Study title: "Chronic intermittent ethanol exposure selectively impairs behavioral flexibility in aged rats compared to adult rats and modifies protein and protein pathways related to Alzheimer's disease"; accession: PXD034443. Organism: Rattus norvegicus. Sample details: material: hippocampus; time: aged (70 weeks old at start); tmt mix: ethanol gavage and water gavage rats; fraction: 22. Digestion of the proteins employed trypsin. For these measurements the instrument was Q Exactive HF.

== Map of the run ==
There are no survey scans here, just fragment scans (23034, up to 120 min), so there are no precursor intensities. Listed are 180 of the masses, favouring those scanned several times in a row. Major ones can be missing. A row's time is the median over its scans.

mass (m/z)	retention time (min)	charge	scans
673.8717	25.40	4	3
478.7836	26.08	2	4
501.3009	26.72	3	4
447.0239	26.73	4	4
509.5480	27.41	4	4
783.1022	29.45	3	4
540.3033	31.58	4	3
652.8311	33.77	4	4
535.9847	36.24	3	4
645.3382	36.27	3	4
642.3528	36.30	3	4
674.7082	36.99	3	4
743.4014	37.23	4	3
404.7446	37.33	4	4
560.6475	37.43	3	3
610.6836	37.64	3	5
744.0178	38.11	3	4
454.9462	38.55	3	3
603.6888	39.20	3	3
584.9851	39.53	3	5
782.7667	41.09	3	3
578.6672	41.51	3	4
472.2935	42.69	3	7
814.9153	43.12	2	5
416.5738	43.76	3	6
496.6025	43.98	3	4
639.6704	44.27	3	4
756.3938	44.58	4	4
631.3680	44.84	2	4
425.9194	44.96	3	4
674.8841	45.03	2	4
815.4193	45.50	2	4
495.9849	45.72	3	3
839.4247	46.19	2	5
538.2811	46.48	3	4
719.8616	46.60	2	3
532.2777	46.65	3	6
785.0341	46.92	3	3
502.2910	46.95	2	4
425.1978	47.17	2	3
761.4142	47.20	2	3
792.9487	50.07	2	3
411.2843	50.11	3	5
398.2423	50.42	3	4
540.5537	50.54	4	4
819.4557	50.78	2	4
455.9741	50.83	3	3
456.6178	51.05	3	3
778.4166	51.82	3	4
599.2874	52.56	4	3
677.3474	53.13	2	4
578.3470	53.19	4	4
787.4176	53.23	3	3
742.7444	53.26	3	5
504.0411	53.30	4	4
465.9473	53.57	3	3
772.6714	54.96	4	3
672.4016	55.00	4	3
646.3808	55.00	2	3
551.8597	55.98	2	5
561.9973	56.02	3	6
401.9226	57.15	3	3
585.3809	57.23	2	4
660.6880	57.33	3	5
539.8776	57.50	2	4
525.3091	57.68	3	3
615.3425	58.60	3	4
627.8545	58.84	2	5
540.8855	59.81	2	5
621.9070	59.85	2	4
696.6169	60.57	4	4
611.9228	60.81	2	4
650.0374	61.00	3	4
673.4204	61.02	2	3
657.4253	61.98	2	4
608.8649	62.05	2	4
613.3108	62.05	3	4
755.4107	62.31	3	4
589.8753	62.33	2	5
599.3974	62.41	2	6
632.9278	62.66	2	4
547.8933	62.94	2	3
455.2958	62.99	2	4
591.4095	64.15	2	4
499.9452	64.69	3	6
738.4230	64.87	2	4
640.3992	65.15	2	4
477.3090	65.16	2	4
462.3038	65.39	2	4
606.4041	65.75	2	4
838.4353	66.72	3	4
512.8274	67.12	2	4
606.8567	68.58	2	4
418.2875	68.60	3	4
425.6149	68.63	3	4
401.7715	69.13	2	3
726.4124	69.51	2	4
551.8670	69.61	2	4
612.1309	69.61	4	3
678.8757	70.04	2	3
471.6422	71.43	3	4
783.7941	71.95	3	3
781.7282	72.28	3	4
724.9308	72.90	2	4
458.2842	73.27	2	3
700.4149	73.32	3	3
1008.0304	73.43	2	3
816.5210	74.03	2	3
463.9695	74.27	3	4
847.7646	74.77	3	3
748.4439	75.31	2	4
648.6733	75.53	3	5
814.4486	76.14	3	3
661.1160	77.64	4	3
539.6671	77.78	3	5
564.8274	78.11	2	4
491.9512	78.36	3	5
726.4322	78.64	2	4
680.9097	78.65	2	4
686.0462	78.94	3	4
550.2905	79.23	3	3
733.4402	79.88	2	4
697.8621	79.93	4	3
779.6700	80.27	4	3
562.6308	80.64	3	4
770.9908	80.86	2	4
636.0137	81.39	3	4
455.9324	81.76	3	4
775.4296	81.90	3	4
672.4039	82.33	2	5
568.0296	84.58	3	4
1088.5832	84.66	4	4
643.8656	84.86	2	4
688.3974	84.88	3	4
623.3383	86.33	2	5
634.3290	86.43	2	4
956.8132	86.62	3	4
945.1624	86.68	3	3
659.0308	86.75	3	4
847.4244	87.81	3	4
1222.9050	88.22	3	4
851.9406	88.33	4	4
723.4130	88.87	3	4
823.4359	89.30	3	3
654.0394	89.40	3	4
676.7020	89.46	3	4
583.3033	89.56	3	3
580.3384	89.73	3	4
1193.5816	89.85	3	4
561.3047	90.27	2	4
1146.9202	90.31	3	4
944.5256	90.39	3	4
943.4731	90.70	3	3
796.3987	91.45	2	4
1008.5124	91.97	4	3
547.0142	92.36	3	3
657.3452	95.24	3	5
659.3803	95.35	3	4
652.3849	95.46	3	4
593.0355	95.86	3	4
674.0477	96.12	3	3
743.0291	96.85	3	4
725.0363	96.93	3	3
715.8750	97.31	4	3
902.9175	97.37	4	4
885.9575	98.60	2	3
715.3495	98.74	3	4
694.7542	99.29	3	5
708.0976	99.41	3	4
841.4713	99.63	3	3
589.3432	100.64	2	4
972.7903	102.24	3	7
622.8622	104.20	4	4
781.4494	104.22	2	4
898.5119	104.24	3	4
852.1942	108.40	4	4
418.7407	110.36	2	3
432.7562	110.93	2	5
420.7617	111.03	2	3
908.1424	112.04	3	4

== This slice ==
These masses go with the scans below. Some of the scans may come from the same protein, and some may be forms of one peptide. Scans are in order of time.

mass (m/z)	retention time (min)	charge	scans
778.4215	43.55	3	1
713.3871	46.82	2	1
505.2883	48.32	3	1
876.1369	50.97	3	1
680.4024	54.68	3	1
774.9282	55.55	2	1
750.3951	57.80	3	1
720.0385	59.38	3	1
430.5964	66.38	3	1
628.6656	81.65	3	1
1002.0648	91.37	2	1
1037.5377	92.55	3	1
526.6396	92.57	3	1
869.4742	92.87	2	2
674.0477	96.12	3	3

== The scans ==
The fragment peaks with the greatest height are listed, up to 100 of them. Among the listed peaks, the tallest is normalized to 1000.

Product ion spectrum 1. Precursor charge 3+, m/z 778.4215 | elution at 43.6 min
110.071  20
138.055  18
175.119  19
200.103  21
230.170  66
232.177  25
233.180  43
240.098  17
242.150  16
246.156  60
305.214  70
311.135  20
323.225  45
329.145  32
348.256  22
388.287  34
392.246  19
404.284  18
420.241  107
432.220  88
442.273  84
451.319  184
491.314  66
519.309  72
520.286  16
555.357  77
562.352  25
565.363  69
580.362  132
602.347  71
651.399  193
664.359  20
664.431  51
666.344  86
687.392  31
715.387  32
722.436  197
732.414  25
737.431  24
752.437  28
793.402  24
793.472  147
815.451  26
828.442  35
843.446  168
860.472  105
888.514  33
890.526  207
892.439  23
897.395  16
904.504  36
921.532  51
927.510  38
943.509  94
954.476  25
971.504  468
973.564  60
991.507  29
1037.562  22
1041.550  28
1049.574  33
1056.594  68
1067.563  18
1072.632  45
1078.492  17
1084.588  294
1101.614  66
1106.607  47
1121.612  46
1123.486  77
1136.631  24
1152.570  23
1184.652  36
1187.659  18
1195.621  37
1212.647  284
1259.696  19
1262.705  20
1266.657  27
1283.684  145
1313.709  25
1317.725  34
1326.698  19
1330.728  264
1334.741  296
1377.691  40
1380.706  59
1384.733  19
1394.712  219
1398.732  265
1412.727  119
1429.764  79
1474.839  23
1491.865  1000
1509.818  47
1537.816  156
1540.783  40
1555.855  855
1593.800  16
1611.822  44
Rank 1: (+304.21)-HLC(+57.02)QQLQAEQAAAEK(+304.21) [confident, 99%]
Protein: Nuclear mitotic apparatus protein 1 (Numa1, F1LW91)
Assignments: imm(H) at 110.071; cleaved tag at 305.214; int. QAE-H2O at 311.135; int. QAE at 329.145; b(1)+ at 442.273; y(1)+ at 451.319; b(2)+ at 555.357; y(2)-H2O+ at 562.352; y(2)+ at 580.362; y(3)+ at 651.399; a(3)+ at 687.392; b(3)+ at 715.387; y(4)+ at 722.436; y(5)+ at 793.472; a(4)+ at 815.451; b(4)+ at 843.446; y(6)-NH3+ at 904.504; y(6)+ at 921.532; a(5)+ at 943.509; b(5)-NH3+ at 954.476; b(5)+ at 971.504; a(6)+ at 1056.594; b(6)-NH3+ at 1067.563; b(6)+ at 1084.588; y(8)+ at 1121.612; a(7)+ at 1184.652; b(7)-NH3+ at 1195.621; b(7)+ at 1212.647; b(8)-NH3+ at 1266.657; b(8)+ at 1283.684; a(9)+ at 1384.733; b(9)-H2O+ at 1394.712; b(9)+ at 1412.727; b(10)+ at 1540.783; b(11)-H2O+ at 1593.800; b(11)+ at 1611.822
Apparently also in the isolation window: (+304.21)-DVM(+15.99)PEVNK(+304.21), charge 2, m/z 778.44; its peaks: b(2)+ at 519.309; y(2)+ at 565.363; y(3)+ at 664.431; b(3)+ at 666.344; y(5)+ at 890.526; b(5)+ at 892.439; b(6)+ at 991.507; y(6)+ at 1037.562; y(7)+ at 1136.631

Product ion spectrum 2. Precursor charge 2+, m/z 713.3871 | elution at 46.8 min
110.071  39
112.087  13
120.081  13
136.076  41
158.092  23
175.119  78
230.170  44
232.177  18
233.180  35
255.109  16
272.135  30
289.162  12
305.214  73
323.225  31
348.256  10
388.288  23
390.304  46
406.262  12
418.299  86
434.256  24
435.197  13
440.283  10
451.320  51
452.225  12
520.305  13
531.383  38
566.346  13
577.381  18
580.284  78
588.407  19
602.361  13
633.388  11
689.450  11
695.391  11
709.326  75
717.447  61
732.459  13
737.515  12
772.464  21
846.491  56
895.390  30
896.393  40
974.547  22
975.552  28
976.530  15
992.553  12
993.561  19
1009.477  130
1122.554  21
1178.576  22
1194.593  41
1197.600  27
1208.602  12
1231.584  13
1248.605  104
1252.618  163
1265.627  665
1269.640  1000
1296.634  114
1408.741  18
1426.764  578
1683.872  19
Rank 1: (+304.21)-ILGEEQYNR [confident, 99%]
Protein: E3 ubiquitin-protein ligase parkin (Prkn, Q9JK66)
Assignments: imm(R-NH3) at 112.087; imm(Y) at 136.076; y(1)-NH3+ at 158.092; y(1)+ at 175.119; y(2)-NH3+ at 272.135; y(2)+ at 289.162; cleaved tag at 305.214; a(1)+ at 390.304; b(1)+ at 418.299; y(3)-NH3+ at 435.197; y(3)+ at 452.225; b(2)+ at 531.383; y(4)+ at 580.284; b(3)+ at 588.407; a(4)+ at 689.450; y(5)+ at 709.326; b(4)+ at 717.447; b(5)+ at 846.491; y(7)+ at 895.390; b(6)+ at 974.547

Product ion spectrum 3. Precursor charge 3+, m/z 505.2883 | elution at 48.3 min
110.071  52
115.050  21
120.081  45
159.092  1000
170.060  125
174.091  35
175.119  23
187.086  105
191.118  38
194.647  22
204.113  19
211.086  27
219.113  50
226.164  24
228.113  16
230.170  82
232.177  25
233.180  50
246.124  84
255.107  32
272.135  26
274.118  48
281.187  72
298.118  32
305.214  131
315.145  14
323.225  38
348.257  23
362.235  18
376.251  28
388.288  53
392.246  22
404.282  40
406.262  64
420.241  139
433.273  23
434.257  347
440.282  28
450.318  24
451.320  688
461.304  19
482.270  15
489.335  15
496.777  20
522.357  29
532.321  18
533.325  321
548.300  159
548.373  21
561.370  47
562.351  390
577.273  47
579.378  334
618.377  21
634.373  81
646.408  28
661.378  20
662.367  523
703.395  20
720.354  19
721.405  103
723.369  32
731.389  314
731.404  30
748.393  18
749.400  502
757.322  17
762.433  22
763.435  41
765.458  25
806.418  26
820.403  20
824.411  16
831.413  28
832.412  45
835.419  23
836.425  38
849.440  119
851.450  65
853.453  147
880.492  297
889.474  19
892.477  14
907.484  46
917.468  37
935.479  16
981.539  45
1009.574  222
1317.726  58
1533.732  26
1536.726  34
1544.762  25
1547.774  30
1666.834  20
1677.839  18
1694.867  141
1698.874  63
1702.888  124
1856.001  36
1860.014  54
Rank 1: (+304.21)-EVESWQK(+304.21) [confident, 99%]
Protein: Nuclear mitotic apparatus protein 1 (Numa1, F1LW91)
Assignments: imm(W) at 159.092; y(1)++ at 226.164; int. SW-CO at 246.124; int. SW at 274.118; cleaved tag at 305.214; int. WQ at 315.145; a(1)+ at 406.262; b(1)+ at 434.257; y(1)+ at 451.320; b(2)+ at 533.325; y(2)-H2O+ at 561.370; y(2)-NH3+ at 562.351; y(2)+ at 579.378; a(3)+ at 634.373; b(3)+ at 662.367; a(4)+ at 721.405; b(4)-H2O+ at 731.389; b(4)+ at 749.400; y(3)+ at 765.458; a(5)+ at 907.484; b(5)-H2O+ at 917.468; b(5)+ at 935.479; y(5)+ at 981.539

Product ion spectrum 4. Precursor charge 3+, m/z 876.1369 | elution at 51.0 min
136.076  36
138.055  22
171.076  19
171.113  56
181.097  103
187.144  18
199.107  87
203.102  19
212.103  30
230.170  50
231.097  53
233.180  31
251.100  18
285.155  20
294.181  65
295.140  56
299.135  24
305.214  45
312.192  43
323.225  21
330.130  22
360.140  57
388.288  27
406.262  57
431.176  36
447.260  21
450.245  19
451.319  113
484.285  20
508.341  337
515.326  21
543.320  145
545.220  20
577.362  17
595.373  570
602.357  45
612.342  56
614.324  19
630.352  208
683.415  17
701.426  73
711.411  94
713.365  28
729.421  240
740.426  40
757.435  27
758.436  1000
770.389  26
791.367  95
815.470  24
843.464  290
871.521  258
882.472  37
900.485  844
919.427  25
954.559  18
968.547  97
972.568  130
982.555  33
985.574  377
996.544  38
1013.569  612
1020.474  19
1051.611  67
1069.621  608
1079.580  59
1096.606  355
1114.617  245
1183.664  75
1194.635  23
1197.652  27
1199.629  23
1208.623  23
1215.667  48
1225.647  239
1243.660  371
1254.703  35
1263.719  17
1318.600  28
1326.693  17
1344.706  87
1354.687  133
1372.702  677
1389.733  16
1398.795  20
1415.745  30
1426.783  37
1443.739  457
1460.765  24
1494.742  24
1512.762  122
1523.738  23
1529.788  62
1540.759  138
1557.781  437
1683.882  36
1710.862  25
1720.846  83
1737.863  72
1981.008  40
Rank 1: (+304.21)-THSVNGITEEANPTIYSGK(+304.21) [confident, 99%]
Protein: Cold shock domain-containing protein E1 (Csde1, P18395)
Assignments: imm(Y) at 136.076; int. GI at 171.113; int. PT-H2O at 181.097; int. PT at 199.107; int. TE-CO at 203.102; int. NP at 212.103; int. TE at 231.097; int. NGI at 285.155; int. PTI-H2O at 294.181; cleaved tag at 305.214; int. PTI at 312.192; int. EEA at 330.130; int. TEE at 360.140; b(1)+ at 406.262; int. TEEA at 431.176; y(1)+ at 451.319; y(2)+ at 508.341; a(2)+ at 515.326; b(2)+ at 543.320; y(3)-H2O+ at 577.362; y(3)+ at 595.373; a(3)+ at 602.357; b(3)-H2O+ at 612.342; b(3)+ at 630.352; a(4)+ at 701.426; b(4)-H2O+ at 711.411; b(11)-H2O++ at 713.365; b(4)+ at 729.421; y(4)-H2O+ at 740.426; y(4)+ at 758.436; b(12)-H2O++ at 770.389; a(5)+ at 815.470; b(5)+ at 843.464; y(5)+ at 871.521; b(6)-H2O+ at 882.472; b(6)+ at 900.485; y(6)-H2O+ at 954.559; y(6)+ at 972.568; a(7)+ at 985.574; b(7)-NH3+ at 996.544; b(7)+ at 1013.569; y(7)-H2O+ at 1051.611; y(7)+ at 1069.621; b(8)-H2O+ at 1096.606; b(8)+ at 1114.617; y(8)+ at 1183.664; a(9)+ at 1215.667; b(9)-H2O+ at 1225.647; b(9)+ at 1243.660; y(9)+ at 1254.703; a(10)+ at 1344.706; b(10)-H2O+ at 1354.687; b(10)+ at 1372.702; a(11)+ at 1415.745; b(11)+ at 1443.739; a(12)+ at 1529.788; b(12)-NH3+ at 1540.759; b(12)+ at 1557.781; b(14)-H2O+ at 1737.863

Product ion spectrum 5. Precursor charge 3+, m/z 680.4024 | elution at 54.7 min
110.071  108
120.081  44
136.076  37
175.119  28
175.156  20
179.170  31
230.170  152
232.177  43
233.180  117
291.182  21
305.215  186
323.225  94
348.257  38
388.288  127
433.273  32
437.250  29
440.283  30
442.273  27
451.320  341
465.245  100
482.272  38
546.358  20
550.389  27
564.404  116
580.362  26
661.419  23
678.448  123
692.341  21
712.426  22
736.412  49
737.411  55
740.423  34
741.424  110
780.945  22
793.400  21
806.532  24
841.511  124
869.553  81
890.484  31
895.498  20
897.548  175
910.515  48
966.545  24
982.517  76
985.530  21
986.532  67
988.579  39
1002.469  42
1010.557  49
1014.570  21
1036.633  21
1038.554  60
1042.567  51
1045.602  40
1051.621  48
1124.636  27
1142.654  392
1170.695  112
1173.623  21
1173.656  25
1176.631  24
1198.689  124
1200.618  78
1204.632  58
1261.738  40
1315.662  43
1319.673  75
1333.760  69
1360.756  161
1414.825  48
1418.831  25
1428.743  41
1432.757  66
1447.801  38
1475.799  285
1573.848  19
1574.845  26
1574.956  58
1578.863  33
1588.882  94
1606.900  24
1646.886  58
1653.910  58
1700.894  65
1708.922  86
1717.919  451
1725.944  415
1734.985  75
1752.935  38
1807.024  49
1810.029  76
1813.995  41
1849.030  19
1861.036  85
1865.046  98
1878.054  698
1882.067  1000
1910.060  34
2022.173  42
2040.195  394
Rank 1: (+304.21)-C(+57.02)K(+304.21)PGFYNLK(+304.21) [confident, 99%]
Protein: Basement membrane-specific heparan sulfate proteoglycan core protein (Lama1, D4A409)
Assignments: imm(F) at 120.081; imm(Y) at 136.076; cleaved tag at 305.215; a(1)+ at 437.250; y(1)+ at 451.320; b(1)+ at 465.245; y(2)+ at 564.404; y(3)-NH3+ at 661.419; y(3)+ at 678.448; int. PGFYNL at 692.341; y(4)+ at 841.511; a(2)+ at 869.553; b(2)+ at 897.548; y(5)+ at 988.579; y(6)+ at 1045.602; b(4)+ at 1051.621; y(7)+ at 1142.654; a(5)+ at 1170.695; b(5)+ at 1198.689; a(7)+ at 1447.801; b(7)+ at 1475.799; y(8)+ at 1574.956; b(8)+ at 1588.882

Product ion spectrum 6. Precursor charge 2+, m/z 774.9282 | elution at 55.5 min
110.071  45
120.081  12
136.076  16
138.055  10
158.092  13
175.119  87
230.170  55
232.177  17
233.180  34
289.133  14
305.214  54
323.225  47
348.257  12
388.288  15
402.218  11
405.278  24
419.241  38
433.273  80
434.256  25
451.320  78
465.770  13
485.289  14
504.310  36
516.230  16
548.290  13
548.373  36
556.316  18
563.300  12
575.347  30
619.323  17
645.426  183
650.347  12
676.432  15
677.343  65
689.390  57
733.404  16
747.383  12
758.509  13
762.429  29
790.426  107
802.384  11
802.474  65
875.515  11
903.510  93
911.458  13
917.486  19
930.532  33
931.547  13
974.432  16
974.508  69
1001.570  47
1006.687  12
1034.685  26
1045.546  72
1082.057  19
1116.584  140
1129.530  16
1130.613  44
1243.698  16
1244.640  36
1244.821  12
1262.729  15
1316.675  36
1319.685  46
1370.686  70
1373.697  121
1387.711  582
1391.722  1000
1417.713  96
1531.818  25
Rank 1: (+304.21)-QAAGGLQAELMR [confident, 99%]
Protein: Nuclear mitotic apparatus protein 1 (Numa1, F1LW91)
Assignments: y(1)-NH3+ at 158.092; y(1)+ at 175.119; y(2)-NH3+ at 289.133; cleaved tag at 305.214; y(3)-NH3+ at 402.218; a(1)+ at 405.278; y(3)+ at 419.241; b(1)+ at 433.273; b(2)+ at 504.310; y(4)+ at 548.290; b(3)+ at 575.347; y(5)+ at 619.323; b(5)+ at 689.390; y(6)+ at 747.383; b(6)+ at 802.474; y(8)+ at 917.486; b(7)+ at 930.532; y(9)+ at 974.508; b(8)+ at 1001.570; y(10)+ at 1045.546; y(11)+ at 1116.584; b(9)+ at 1130.613; b(10)+ at 1243.698

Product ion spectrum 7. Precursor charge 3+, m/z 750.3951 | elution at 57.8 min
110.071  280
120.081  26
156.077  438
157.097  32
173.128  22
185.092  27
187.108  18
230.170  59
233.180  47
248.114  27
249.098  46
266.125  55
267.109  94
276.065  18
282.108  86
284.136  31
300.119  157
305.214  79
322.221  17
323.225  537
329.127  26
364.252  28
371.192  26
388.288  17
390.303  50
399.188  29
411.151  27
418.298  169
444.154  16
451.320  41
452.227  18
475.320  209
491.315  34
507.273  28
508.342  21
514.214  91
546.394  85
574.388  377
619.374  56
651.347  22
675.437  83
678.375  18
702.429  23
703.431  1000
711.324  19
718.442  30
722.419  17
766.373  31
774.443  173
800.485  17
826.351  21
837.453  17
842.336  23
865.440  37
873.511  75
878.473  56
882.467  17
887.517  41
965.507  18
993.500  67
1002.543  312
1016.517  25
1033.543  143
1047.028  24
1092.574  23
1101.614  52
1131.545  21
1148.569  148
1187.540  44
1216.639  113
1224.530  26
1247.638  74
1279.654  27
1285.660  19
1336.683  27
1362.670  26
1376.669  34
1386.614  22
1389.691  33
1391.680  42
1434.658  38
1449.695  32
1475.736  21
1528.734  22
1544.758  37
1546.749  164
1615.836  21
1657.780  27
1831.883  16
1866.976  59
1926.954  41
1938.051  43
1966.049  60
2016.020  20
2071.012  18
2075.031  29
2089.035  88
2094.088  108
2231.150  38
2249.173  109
Rank 1: no confident match

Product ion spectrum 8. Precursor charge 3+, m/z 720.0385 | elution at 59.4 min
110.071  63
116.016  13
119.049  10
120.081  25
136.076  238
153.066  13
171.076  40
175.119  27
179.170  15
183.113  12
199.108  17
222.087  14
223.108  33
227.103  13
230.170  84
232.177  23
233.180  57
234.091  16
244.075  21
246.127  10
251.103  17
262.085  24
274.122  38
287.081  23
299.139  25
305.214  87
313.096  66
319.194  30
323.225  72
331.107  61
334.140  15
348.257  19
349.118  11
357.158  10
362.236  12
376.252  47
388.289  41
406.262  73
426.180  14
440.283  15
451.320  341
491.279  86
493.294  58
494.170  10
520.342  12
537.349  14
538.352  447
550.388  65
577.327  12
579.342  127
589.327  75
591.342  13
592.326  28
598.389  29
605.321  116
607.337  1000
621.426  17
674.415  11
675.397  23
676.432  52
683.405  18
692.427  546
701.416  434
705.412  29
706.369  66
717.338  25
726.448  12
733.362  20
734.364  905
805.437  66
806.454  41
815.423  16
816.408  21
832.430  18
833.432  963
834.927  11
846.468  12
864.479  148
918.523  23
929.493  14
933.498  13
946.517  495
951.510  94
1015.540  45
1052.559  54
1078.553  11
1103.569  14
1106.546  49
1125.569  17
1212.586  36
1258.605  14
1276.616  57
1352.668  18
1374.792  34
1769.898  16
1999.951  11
Rank 1: (+304.21)-ADNEVIC(+57.02)TSYYSK(+304.21) [confident, 99%]
Protein: Basement membrane-specific heparan sulfate proteoglycan core protein (Lama1, D4A409)
Assignments: imm(Y) at 136.076; int. SY-CO at 223.108; int. C(+57.02)T-CO at 234.091; int. C(+57.02)T-H2O at 244.075; int. IC(+57.02)-CO at 246.127; int. SY at 251.103; int. C(+57.02)T at 262.085; int. IC(+57.02) at 274.122; cleaved tag at 305.214; int. C(+57.02)TS-H2O at 331.107; a(1)+ at 348.257; int. C(+57.02)TS at 349.118; b(1)+ at 376.252; y(1)+ at 451.320; b(2)+ at 491.279; y(2)-H2O+ at 520.342; y(2)+ at 538.352; a(3)+ at 577.327; b(3)+ at 605.321; y(3)-H2O+ at 683.405; y(3)+ at 701.416; a(4)+ at 706.369; b(4)-NH3+ at 717.338; b(4)+ at 734.364; a(5)+ at 805.437; b(5)-H2O+ at 815.423; b(5)-NH3+ at 816.408; b(5)+ at 833.432; y(4)-H2O+ at 846.468; y(4)+ at 864.479; a(6)+ at 918.523; b(6)-NH3+ at 929.493; y(5)-H2O+ at 933.498; b(6)+ at 946.517; y(5)+ at 951.510; y(6)+ at 1052.559; a(7)+ at 1078.553; b(7)+ at 1106.546; y(7)+ at 1212.586; b(9)-H2O+ at 1276.616

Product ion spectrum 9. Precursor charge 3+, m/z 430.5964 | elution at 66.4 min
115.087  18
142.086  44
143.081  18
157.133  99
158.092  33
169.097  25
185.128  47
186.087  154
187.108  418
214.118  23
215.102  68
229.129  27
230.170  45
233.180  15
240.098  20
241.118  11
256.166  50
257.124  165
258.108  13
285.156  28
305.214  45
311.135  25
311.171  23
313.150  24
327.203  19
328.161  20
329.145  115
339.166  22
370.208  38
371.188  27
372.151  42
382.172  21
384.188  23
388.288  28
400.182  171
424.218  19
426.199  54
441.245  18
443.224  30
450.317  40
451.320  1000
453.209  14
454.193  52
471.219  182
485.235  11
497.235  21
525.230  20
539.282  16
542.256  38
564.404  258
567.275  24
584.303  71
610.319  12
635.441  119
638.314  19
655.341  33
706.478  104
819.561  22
Rank 1: DVNAAIAAIK(+304.21) [confident, 99%]
Protein: Tubulin alpha-4A chain (Tuba4a, Q5XIF6)
Assignments: int. AA-CO at 115.087; int. AA at 143.081; int. AI-CO at 157.133; int. NA-CO at 158.092; int. AI at 185.128; int. NA at 186.087; a(2)+ at 187.108; int. VN at 214.118; b(2)+ at 215.102; int. AAI at 256.166; int. NAA at 257.124; int. VNA at 285.156; cleaved tag at 305.214; b(3)-H2O+ at 311.135; int. AAIA at 327.203; b(3)+ at 329.145; int. NAAI at 370.208; b(4)-H2O+ at 382.172; b(4)+ at 400.182; a(5)+ at 443.224; y(1)+ at 451.320; b(5)-H2O+ at 453.209; b(5)-NH3+ at 454.193; b(5)+ at 471.219; y(2)+ at 564.404; b(6)-NH3+ at 567.275; b(6)+ at 584.303; y(3)+ at 635.441; b(7)-NH3+ at 638.314; b(7)+ at 655.341; y(4)+ at 706.478; y(5)+ at 819.561

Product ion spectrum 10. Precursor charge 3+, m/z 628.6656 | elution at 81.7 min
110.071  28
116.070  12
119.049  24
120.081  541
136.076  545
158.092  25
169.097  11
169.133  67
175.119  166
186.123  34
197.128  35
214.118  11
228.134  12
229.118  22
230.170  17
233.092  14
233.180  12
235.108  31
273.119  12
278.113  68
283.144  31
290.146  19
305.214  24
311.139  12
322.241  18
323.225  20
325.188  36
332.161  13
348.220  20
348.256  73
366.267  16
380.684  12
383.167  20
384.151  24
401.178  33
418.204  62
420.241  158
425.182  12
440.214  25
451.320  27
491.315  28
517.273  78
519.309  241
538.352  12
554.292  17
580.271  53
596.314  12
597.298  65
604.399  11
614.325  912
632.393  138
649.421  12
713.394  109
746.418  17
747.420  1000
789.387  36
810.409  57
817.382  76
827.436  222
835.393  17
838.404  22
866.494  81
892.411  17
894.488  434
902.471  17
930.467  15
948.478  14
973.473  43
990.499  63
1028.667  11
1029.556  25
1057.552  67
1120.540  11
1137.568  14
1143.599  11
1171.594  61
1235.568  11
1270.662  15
Rank 1: (+304.21)-DVLDFYNVPVQDR [confident, 99%]
Protein: Large ribosomal subunit protein mL50 (ENSRNOG00000068816, A0A8I6AF38)
Assignments: imm(F) at 120.081; imm(Y) at 136.076; y(1)-NH3+ at 158.092; int. VP-CO at 169.133; y(1)+ at 175.119; int. NV-CO at 186.123; int. VP at 197.128; int. NV at 214.118; int. VQ at 228.134; int. LD at 229.118; y(2)-NH3+ at 273.119; int. YN at 278.113; int. FY-CO at 283.144; y(2)+ at 290.146; cleaved tag at 305.214; int. FY at 311.139; int. PVQ at 325.188; y(3)-NH3+ at 401.178; y(3)+ at 418.204; b(1)+ at 420.241; int. FYN at 425.182; int. PVQD at 440.214; a(2)+ at 491.315; y(4)+ at 517.273; b(2)+ at 519.309; y(5)-H2O+ at 596.314; y(5)-NH3+ at 597.298; a(3)+ at 604.399; y(5)+ at 614.325; b(3)+ at 632.393; y(6)+ at 713.394; b(4)+ at 747.420; y(7)-NH3+ at 810.409; y(7)+ at 827.436; a(5)+ at 866.494; b(5)+ at 894.488; y(8)-NH3+ at 973.473; y(8)+ at 990.499; a(6)+ at 1029.556; b(6)+ at 1057.552; y(9)-NH3+ at 1120.540; y(9)+ at 1137.568; a(7)+ at 1143.599; b(7)+ at 1171.594; y(10)-NH3+ at 1235.568; b(8)+ at 1270.662

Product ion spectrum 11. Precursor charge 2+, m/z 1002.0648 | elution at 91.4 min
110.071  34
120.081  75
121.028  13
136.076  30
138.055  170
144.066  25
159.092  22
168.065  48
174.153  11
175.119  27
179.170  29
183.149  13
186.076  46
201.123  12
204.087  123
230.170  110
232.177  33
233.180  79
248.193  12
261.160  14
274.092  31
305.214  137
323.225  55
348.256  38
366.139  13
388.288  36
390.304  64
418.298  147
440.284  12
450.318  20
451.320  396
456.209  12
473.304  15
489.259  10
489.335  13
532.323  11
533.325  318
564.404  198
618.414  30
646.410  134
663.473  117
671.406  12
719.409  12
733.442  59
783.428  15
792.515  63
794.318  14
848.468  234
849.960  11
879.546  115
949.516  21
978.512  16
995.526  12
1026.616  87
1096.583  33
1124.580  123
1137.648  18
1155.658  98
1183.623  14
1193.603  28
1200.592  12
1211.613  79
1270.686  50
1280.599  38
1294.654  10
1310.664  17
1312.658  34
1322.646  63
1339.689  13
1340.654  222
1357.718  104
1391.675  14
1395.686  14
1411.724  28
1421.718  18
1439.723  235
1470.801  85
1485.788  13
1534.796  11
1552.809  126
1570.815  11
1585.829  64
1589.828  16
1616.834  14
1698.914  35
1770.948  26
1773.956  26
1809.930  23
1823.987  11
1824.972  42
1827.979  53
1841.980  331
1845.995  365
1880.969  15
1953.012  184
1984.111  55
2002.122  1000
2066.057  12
Rank 1: (+304.21)-LDISDEFSEVIK(+304.21) [confident, 99%]
Protein: EH domain-containing protein 3 (Ehd3, Q8R491) (or a close relative)
Assignments: imm(F) at 120.081; int. IS at 201.123; cleaved tag at 305.214; a(1)+ at 390.304; b(1)+ at 418.298; y(1)+ at 451.320; b(2)+ at 533.325; y(2)+ at 564.404; a(3)+ at 618.414; b(3)+ at 646.410; y(3)+ at 663.473; b(4)+ at 733.442; y(4)+ at 792.515; b(5)+ at 848.468; y(5)+ at 879.546; y(6)+ at 1026.616; a(7)+ at 1096.583; b(7)+ at 1124.580; y(7)-H2O+ at 1137.648; y(7)+ at 1155.658; a(8)+ at 1183.623; b(8)-H2O+ at 1193.603; b(8)+ at 1211.613; y(8)+ at 1270.686; a(9)+ at 1312.658; b(9)-H2O+ at 1322.646; b(9)+ at 1340.654; y(9)+ at 1357.718; a(10)+ at 1411.724; b(10)-H2O+ at 1421.718; b(10)+ at 1439.723; y(10)+ at 1470.801; b(11)-H2O+ at 1534.796; b(11)+ at 1552.809; y(11)+ at 1585.829

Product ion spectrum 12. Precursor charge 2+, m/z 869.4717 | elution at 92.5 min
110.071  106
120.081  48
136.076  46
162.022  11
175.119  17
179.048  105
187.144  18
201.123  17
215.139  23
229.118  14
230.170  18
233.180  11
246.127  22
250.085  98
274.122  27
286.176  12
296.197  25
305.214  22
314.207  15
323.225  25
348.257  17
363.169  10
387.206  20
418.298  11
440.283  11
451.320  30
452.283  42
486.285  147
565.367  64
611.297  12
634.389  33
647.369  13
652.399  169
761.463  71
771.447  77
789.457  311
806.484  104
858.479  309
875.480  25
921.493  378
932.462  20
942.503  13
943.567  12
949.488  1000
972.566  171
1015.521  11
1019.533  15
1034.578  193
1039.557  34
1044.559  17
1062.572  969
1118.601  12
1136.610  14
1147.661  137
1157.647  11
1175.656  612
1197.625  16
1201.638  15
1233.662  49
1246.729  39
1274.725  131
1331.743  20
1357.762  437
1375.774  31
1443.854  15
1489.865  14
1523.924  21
Rank 1: (+304.21)-FLSHC(+57.02)LLVTLAC(+57.02) [confident, 99%]
Protein: Hemoglobin subunit alpha-1/2 (Hba1, P01946) (or a close relative)
Assignments: imm(H) at 110.071; imm(F) at 120.081; y(1)+ at 179.048; int. TL-CO at 187.144; int. LS at 201.123; int. TL at 215.139; int. C(+57.02)L-CO at 246.127; y(2)+ at 250.085; int. C(+57.02)L at 274.122; int. TLA at 286.176; int. LVT-H2O at 296.197; cleaved tag at 305.214; int. LVT at 314.207; y(3)+ at 363.169; int. C(+57.02)LL at 387.206; b(1)+ at 452.283; b(2)+ at 565.367; b(3)-H2O+ at 634.389; b(3)+ at 652.399; a(4)+ at 761.463; b(4)-H2O+ at 771.447; b(4)+ at 789.457; a(5)+ at 921.493; b(5)+ at 949.488; a(6)+ at 1034.578; b(6)-H2O+ at 1044.559; b(6)+ at 1062.572; a(7)+ at 1147.661; b(7)-H2O+ at 1157.647; b(7)+ at 1175.656; a(8)+ at 1246.729; b(8)+ at 1274.725; b(9)-H2O+ at 1357.762; b(9)+ at 1375.774

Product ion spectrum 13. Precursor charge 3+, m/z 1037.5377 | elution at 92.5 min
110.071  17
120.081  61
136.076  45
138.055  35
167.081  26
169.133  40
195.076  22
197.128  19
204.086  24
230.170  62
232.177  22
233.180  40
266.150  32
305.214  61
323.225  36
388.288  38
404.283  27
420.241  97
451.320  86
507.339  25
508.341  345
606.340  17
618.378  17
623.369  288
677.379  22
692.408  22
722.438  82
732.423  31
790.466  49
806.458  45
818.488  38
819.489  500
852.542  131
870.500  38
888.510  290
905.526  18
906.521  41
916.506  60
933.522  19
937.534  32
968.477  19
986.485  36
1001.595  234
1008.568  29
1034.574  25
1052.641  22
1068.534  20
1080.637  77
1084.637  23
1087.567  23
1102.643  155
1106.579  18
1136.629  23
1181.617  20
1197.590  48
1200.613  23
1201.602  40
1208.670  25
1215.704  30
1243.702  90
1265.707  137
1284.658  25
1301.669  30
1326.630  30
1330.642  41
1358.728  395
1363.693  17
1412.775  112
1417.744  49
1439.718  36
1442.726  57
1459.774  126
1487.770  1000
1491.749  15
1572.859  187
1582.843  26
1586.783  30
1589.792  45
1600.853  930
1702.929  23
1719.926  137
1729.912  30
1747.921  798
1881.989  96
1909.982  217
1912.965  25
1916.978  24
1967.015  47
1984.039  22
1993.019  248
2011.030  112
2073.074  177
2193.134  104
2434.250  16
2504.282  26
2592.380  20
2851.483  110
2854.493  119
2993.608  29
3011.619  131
Rank 1: (+304.21)-DK(+304.21)PMYDEIFYTLS(+79.97)PVDGK(+304.21) [confident, 99%]
Protein: EH domain-containing protein 3 (Ehd3, Q8R491)
Assignments: imm(F) at 120.081; imm(Y) at 136.076; int. PV-CO at 169.133; int. PV at 197.128; cleaved tag at 305.214; b(1)+ at 420.241; y(1)+ at 451.320; y(2)+ at 508.341; y(3)-NH3+ at 606.340; y(3)+ at 623.369; y(4)+ at 722.438; y(5)+ at 819.489; b(2)+ at 852.542; y(6)-H3PO4+ at 888.510; y(6)-H2O+ at 968.477; y(6)+ at 986.485; y(7)-H3PO4+ at 1001.595; a(4)+ at 1052.641; b(4)+ at 1080.637; y(8)-H3PO4+ at 1102.643; y(8)+ at 1200.613; a(5)+ at 1215.704; b(5)+ at 1243.702; y(9)-H3PO4+ at 1265.707; b(17)++ at 1330.642; b(6)+ at 1358.728; y(9)+ at 1363.693; y(10)-H3PO4+ at 1412.775; a(7)+ at 1459.774; b(7)+ at 1487.770; a(8)+ at 1572.859; b(8)-H2O+ at 1582.843; b(8)+ at 1600.853; a(9)+ at 1719.926; b(9)-H2O+ at 1729.912; b(9)+ at 1747.921

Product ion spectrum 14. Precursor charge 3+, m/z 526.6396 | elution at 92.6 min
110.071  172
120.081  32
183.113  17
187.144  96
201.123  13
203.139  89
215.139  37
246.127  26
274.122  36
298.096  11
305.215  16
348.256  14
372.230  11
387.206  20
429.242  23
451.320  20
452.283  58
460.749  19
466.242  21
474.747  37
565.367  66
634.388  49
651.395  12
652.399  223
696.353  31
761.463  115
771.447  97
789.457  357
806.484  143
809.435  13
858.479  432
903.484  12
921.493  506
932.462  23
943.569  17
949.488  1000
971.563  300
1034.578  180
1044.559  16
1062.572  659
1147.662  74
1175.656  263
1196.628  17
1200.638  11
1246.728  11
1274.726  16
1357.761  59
Relative to scan 12, the neutral mass is about 160.03 Da lighter. The peaks in common include scan 12's b(1)+, b(2)+, b(3)+, b(4)+, b(5)+, b(6)+, b(7)+ and b(8)+. Shifted by that mass: scan 12's y(3)+ to 203.139 (y(2)+ here).
Rank 1: (+304.21)-FLSHC(+57.02)LLVTLA [confident, 99%]
Protein: Hemoglobin subunit alpha-1/2 (Hba1, P01946) (or a close relative)
Assignments: imm(H) at 110.071; imm(F) at 120.081; int. LS-H2O at 183.113; int. TL-CO at 187.144; int. LS at 201.123; y(2)+ at 203.139; int. TL at 215.139; int. C(+57.02)L-CO at 246.127; int. C(+57.02)L at 274.122; int. HC(+57.02) at 298.096; cleaved tag at 305.215; int. C(+57.02)LL at 387.206; b(1)+ at 452.283; b(5)-H2O++ at 466.242; b(2)+ at 565.367; b(3)-H2O+ at 634.388; b(3)+ at 652.399; a(4)+ at 761.463; b(4)-H2O+ at 771.447; b(4)+ at 789.457; a(5)+ at 921.493; b(5)+ at 949.488; a(6)+ at 1034.578; b(6)-H2O+ at 1044.559; b(6)+ at 1062.572; a(7)+ at 1147.662; b(7)+ at 1175.656; a(8)+ at 1246.728; b(8)+ at 1274.726; b(9)-H2O+ at 1357.761

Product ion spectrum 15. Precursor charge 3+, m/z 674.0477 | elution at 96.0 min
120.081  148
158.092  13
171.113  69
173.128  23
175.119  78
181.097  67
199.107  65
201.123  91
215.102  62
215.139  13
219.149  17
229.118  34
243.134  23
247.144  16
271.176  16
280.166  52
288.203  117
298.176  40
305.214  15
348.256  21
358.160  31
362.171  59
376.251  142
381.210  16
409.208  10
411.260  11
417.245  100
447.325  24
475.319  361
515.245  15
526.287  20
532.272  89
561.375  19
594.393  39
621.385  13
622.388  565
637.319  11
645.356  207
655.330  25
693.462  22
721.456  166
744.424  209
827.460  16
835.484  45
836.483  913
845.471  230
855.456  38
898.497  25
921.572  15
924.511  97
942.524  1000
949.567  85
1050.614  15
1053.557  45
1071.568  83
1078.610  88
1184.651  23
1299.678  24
Rank 1: (+304.21)-AVFVDLEPTVIDEIR [confident, 99%]
Protein: Tubulin alpha-4A chain (Tuba4a, Q5XIF6)
Assignments: imm(F) at 120.081; y(1)-NH3+ at 158.092; int. PT-CO at 171.113; int. TV-CO at 173.128; y(1)+ at 175.119; int. PT-H2O at 181.097; int. PT at 199.107; int. TV at 201.123; int. VD at 215.102; int. LE-CO at 215.139; int. VF-CO at 219.149; int. DL at 229.118; int. LE at 243.134; int. VF at 247.144; y(2)-NH3+ at 271.176; int. PTV-H2O at 280.166; y(2)+ at 288.203; int. PTV at 298.176; cleaved tag at 305.214; a(1)+ at 348.256; int. DLE at 358.160; int. FVD at 362.171; b(1)+ at 376.251; int. PTVI at 411.260; y(3)+ at 417.245; a(2)+ at 447.325; b(2)+ at 475.319; y(4)-NH3+ at 515.245; int. PTVID at 526.287; y(4)+ at 532.272; a(3)+ at 594.393; b(3)+ at 622.388; y(5)+ at 645.356; int. PTVIDE at 655.330; a(4)+ at 693.462; b(4)+ at 721.456; y(6)+ at 744.424; y(7)-H2O+ at 827.460; b(5)+ at 836.483; y(7)+ at 845.471; a(6)+ at 921.572; y(8)-H2O+ at 924.511; y(8)+ at 942.524; b(6)+ at 949.567; a(7)+ at 1050.614; y(9)-H2O+ at 1053.557; y(9)+ at 1071.568; b(7)+ at 1078.610; y(10)+ at 1184.651; y(11)+ at 1299.678

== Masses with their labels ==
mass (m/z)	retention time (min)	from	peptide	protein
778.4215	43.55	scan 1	(+304.21)-HLC(+57.02)QQLQAEQAAAEK(+304.21)	Numa1
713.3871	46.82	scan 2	(+304.21)-ILGEEQYNR	Prkn
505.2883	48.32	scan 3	(+304.21)-EVESWQK(+304.21)	Numa1
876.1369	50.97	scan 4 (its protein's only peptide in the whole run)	(+304.21)-THSVNGITEEANPTIYSGK(+304.21)	Csde1 (rests on one peptide)
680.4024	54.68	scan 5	(+304.21)-C(+57.02)K(+304.21)PGFYNLK(+304.21)	Lama1
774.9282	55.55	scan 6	(+304.21)-QAAGGLQAELMR	Numa1
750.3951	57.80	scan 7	unassigned	-
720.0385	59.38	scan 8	(+304.21)-ADNEVIC(+57.02)TSYYSK(+304.21)	Lama1
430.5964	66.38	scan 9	DVNAAIAAIK(+304.21)	Tuba4a
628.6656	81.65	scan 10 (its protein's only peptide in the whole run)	(+304.21)-DVLDFYNVPVQDR	Large ribosomal subunit protein mL50 (A0A8I6AF38) (rests on one peptide)
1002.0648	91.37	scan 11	(+304.21)-LDISDEFSEVIK(+304.21)	Ehd3 (or a close relative)
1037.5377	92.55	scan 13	(+304.21)-DK(+304.21)PMYDEIFYTLS(+79.97)PVDGK(+304.21)	Ehd3
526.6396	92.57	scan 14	(+304.21)-FLSHC(+57.02)LLVTLA	Hba1 (or a close relative)
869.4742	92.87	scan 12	(+304.21)-FLSHC(+57.02)LLVTLAC(+57.02)	Hba1 (or a close relative)
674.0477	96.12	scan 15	(+304.21)-AVFVDLEPTVIDEIR	Tuba4a

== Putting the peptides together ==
- Scans 1, 3 and 6: 3 peptides of Nuclear mitotic apparatus protein 1 (Numa1, F1LW91). These scans cover residues 803-809, 1359-1373 and 1384-1395 of its 2106 residues.
- Scans 5 and 8: 2 peptides of Basement membrane-specific heparan sulfate proteoglycan core protein (Lama1, D4A409). These scans cover residues 183-195 and 492-500 of its 3083 residues.
- Scans 9 and 15: 2 peptides of Tubulin alpha-4A chain (Tuba4a, Q5XIF6). These scans cover residues 65-79 and 327-336 of its 448 residues.
- Scans 11 and 13: 2 peptides of EH domain-containing protein 3 (Ehd3, Q8R491). These scans cover residues 194-205 and 444-461 of its 535 residues. 1 of the peptides could also come from a close relative.
- Scans 12 and 14: 2 peptides of Hemoglobin subunit alpha-1/2 (Hba1, P01946). These scans cover residues 101-112 of its 142 residues.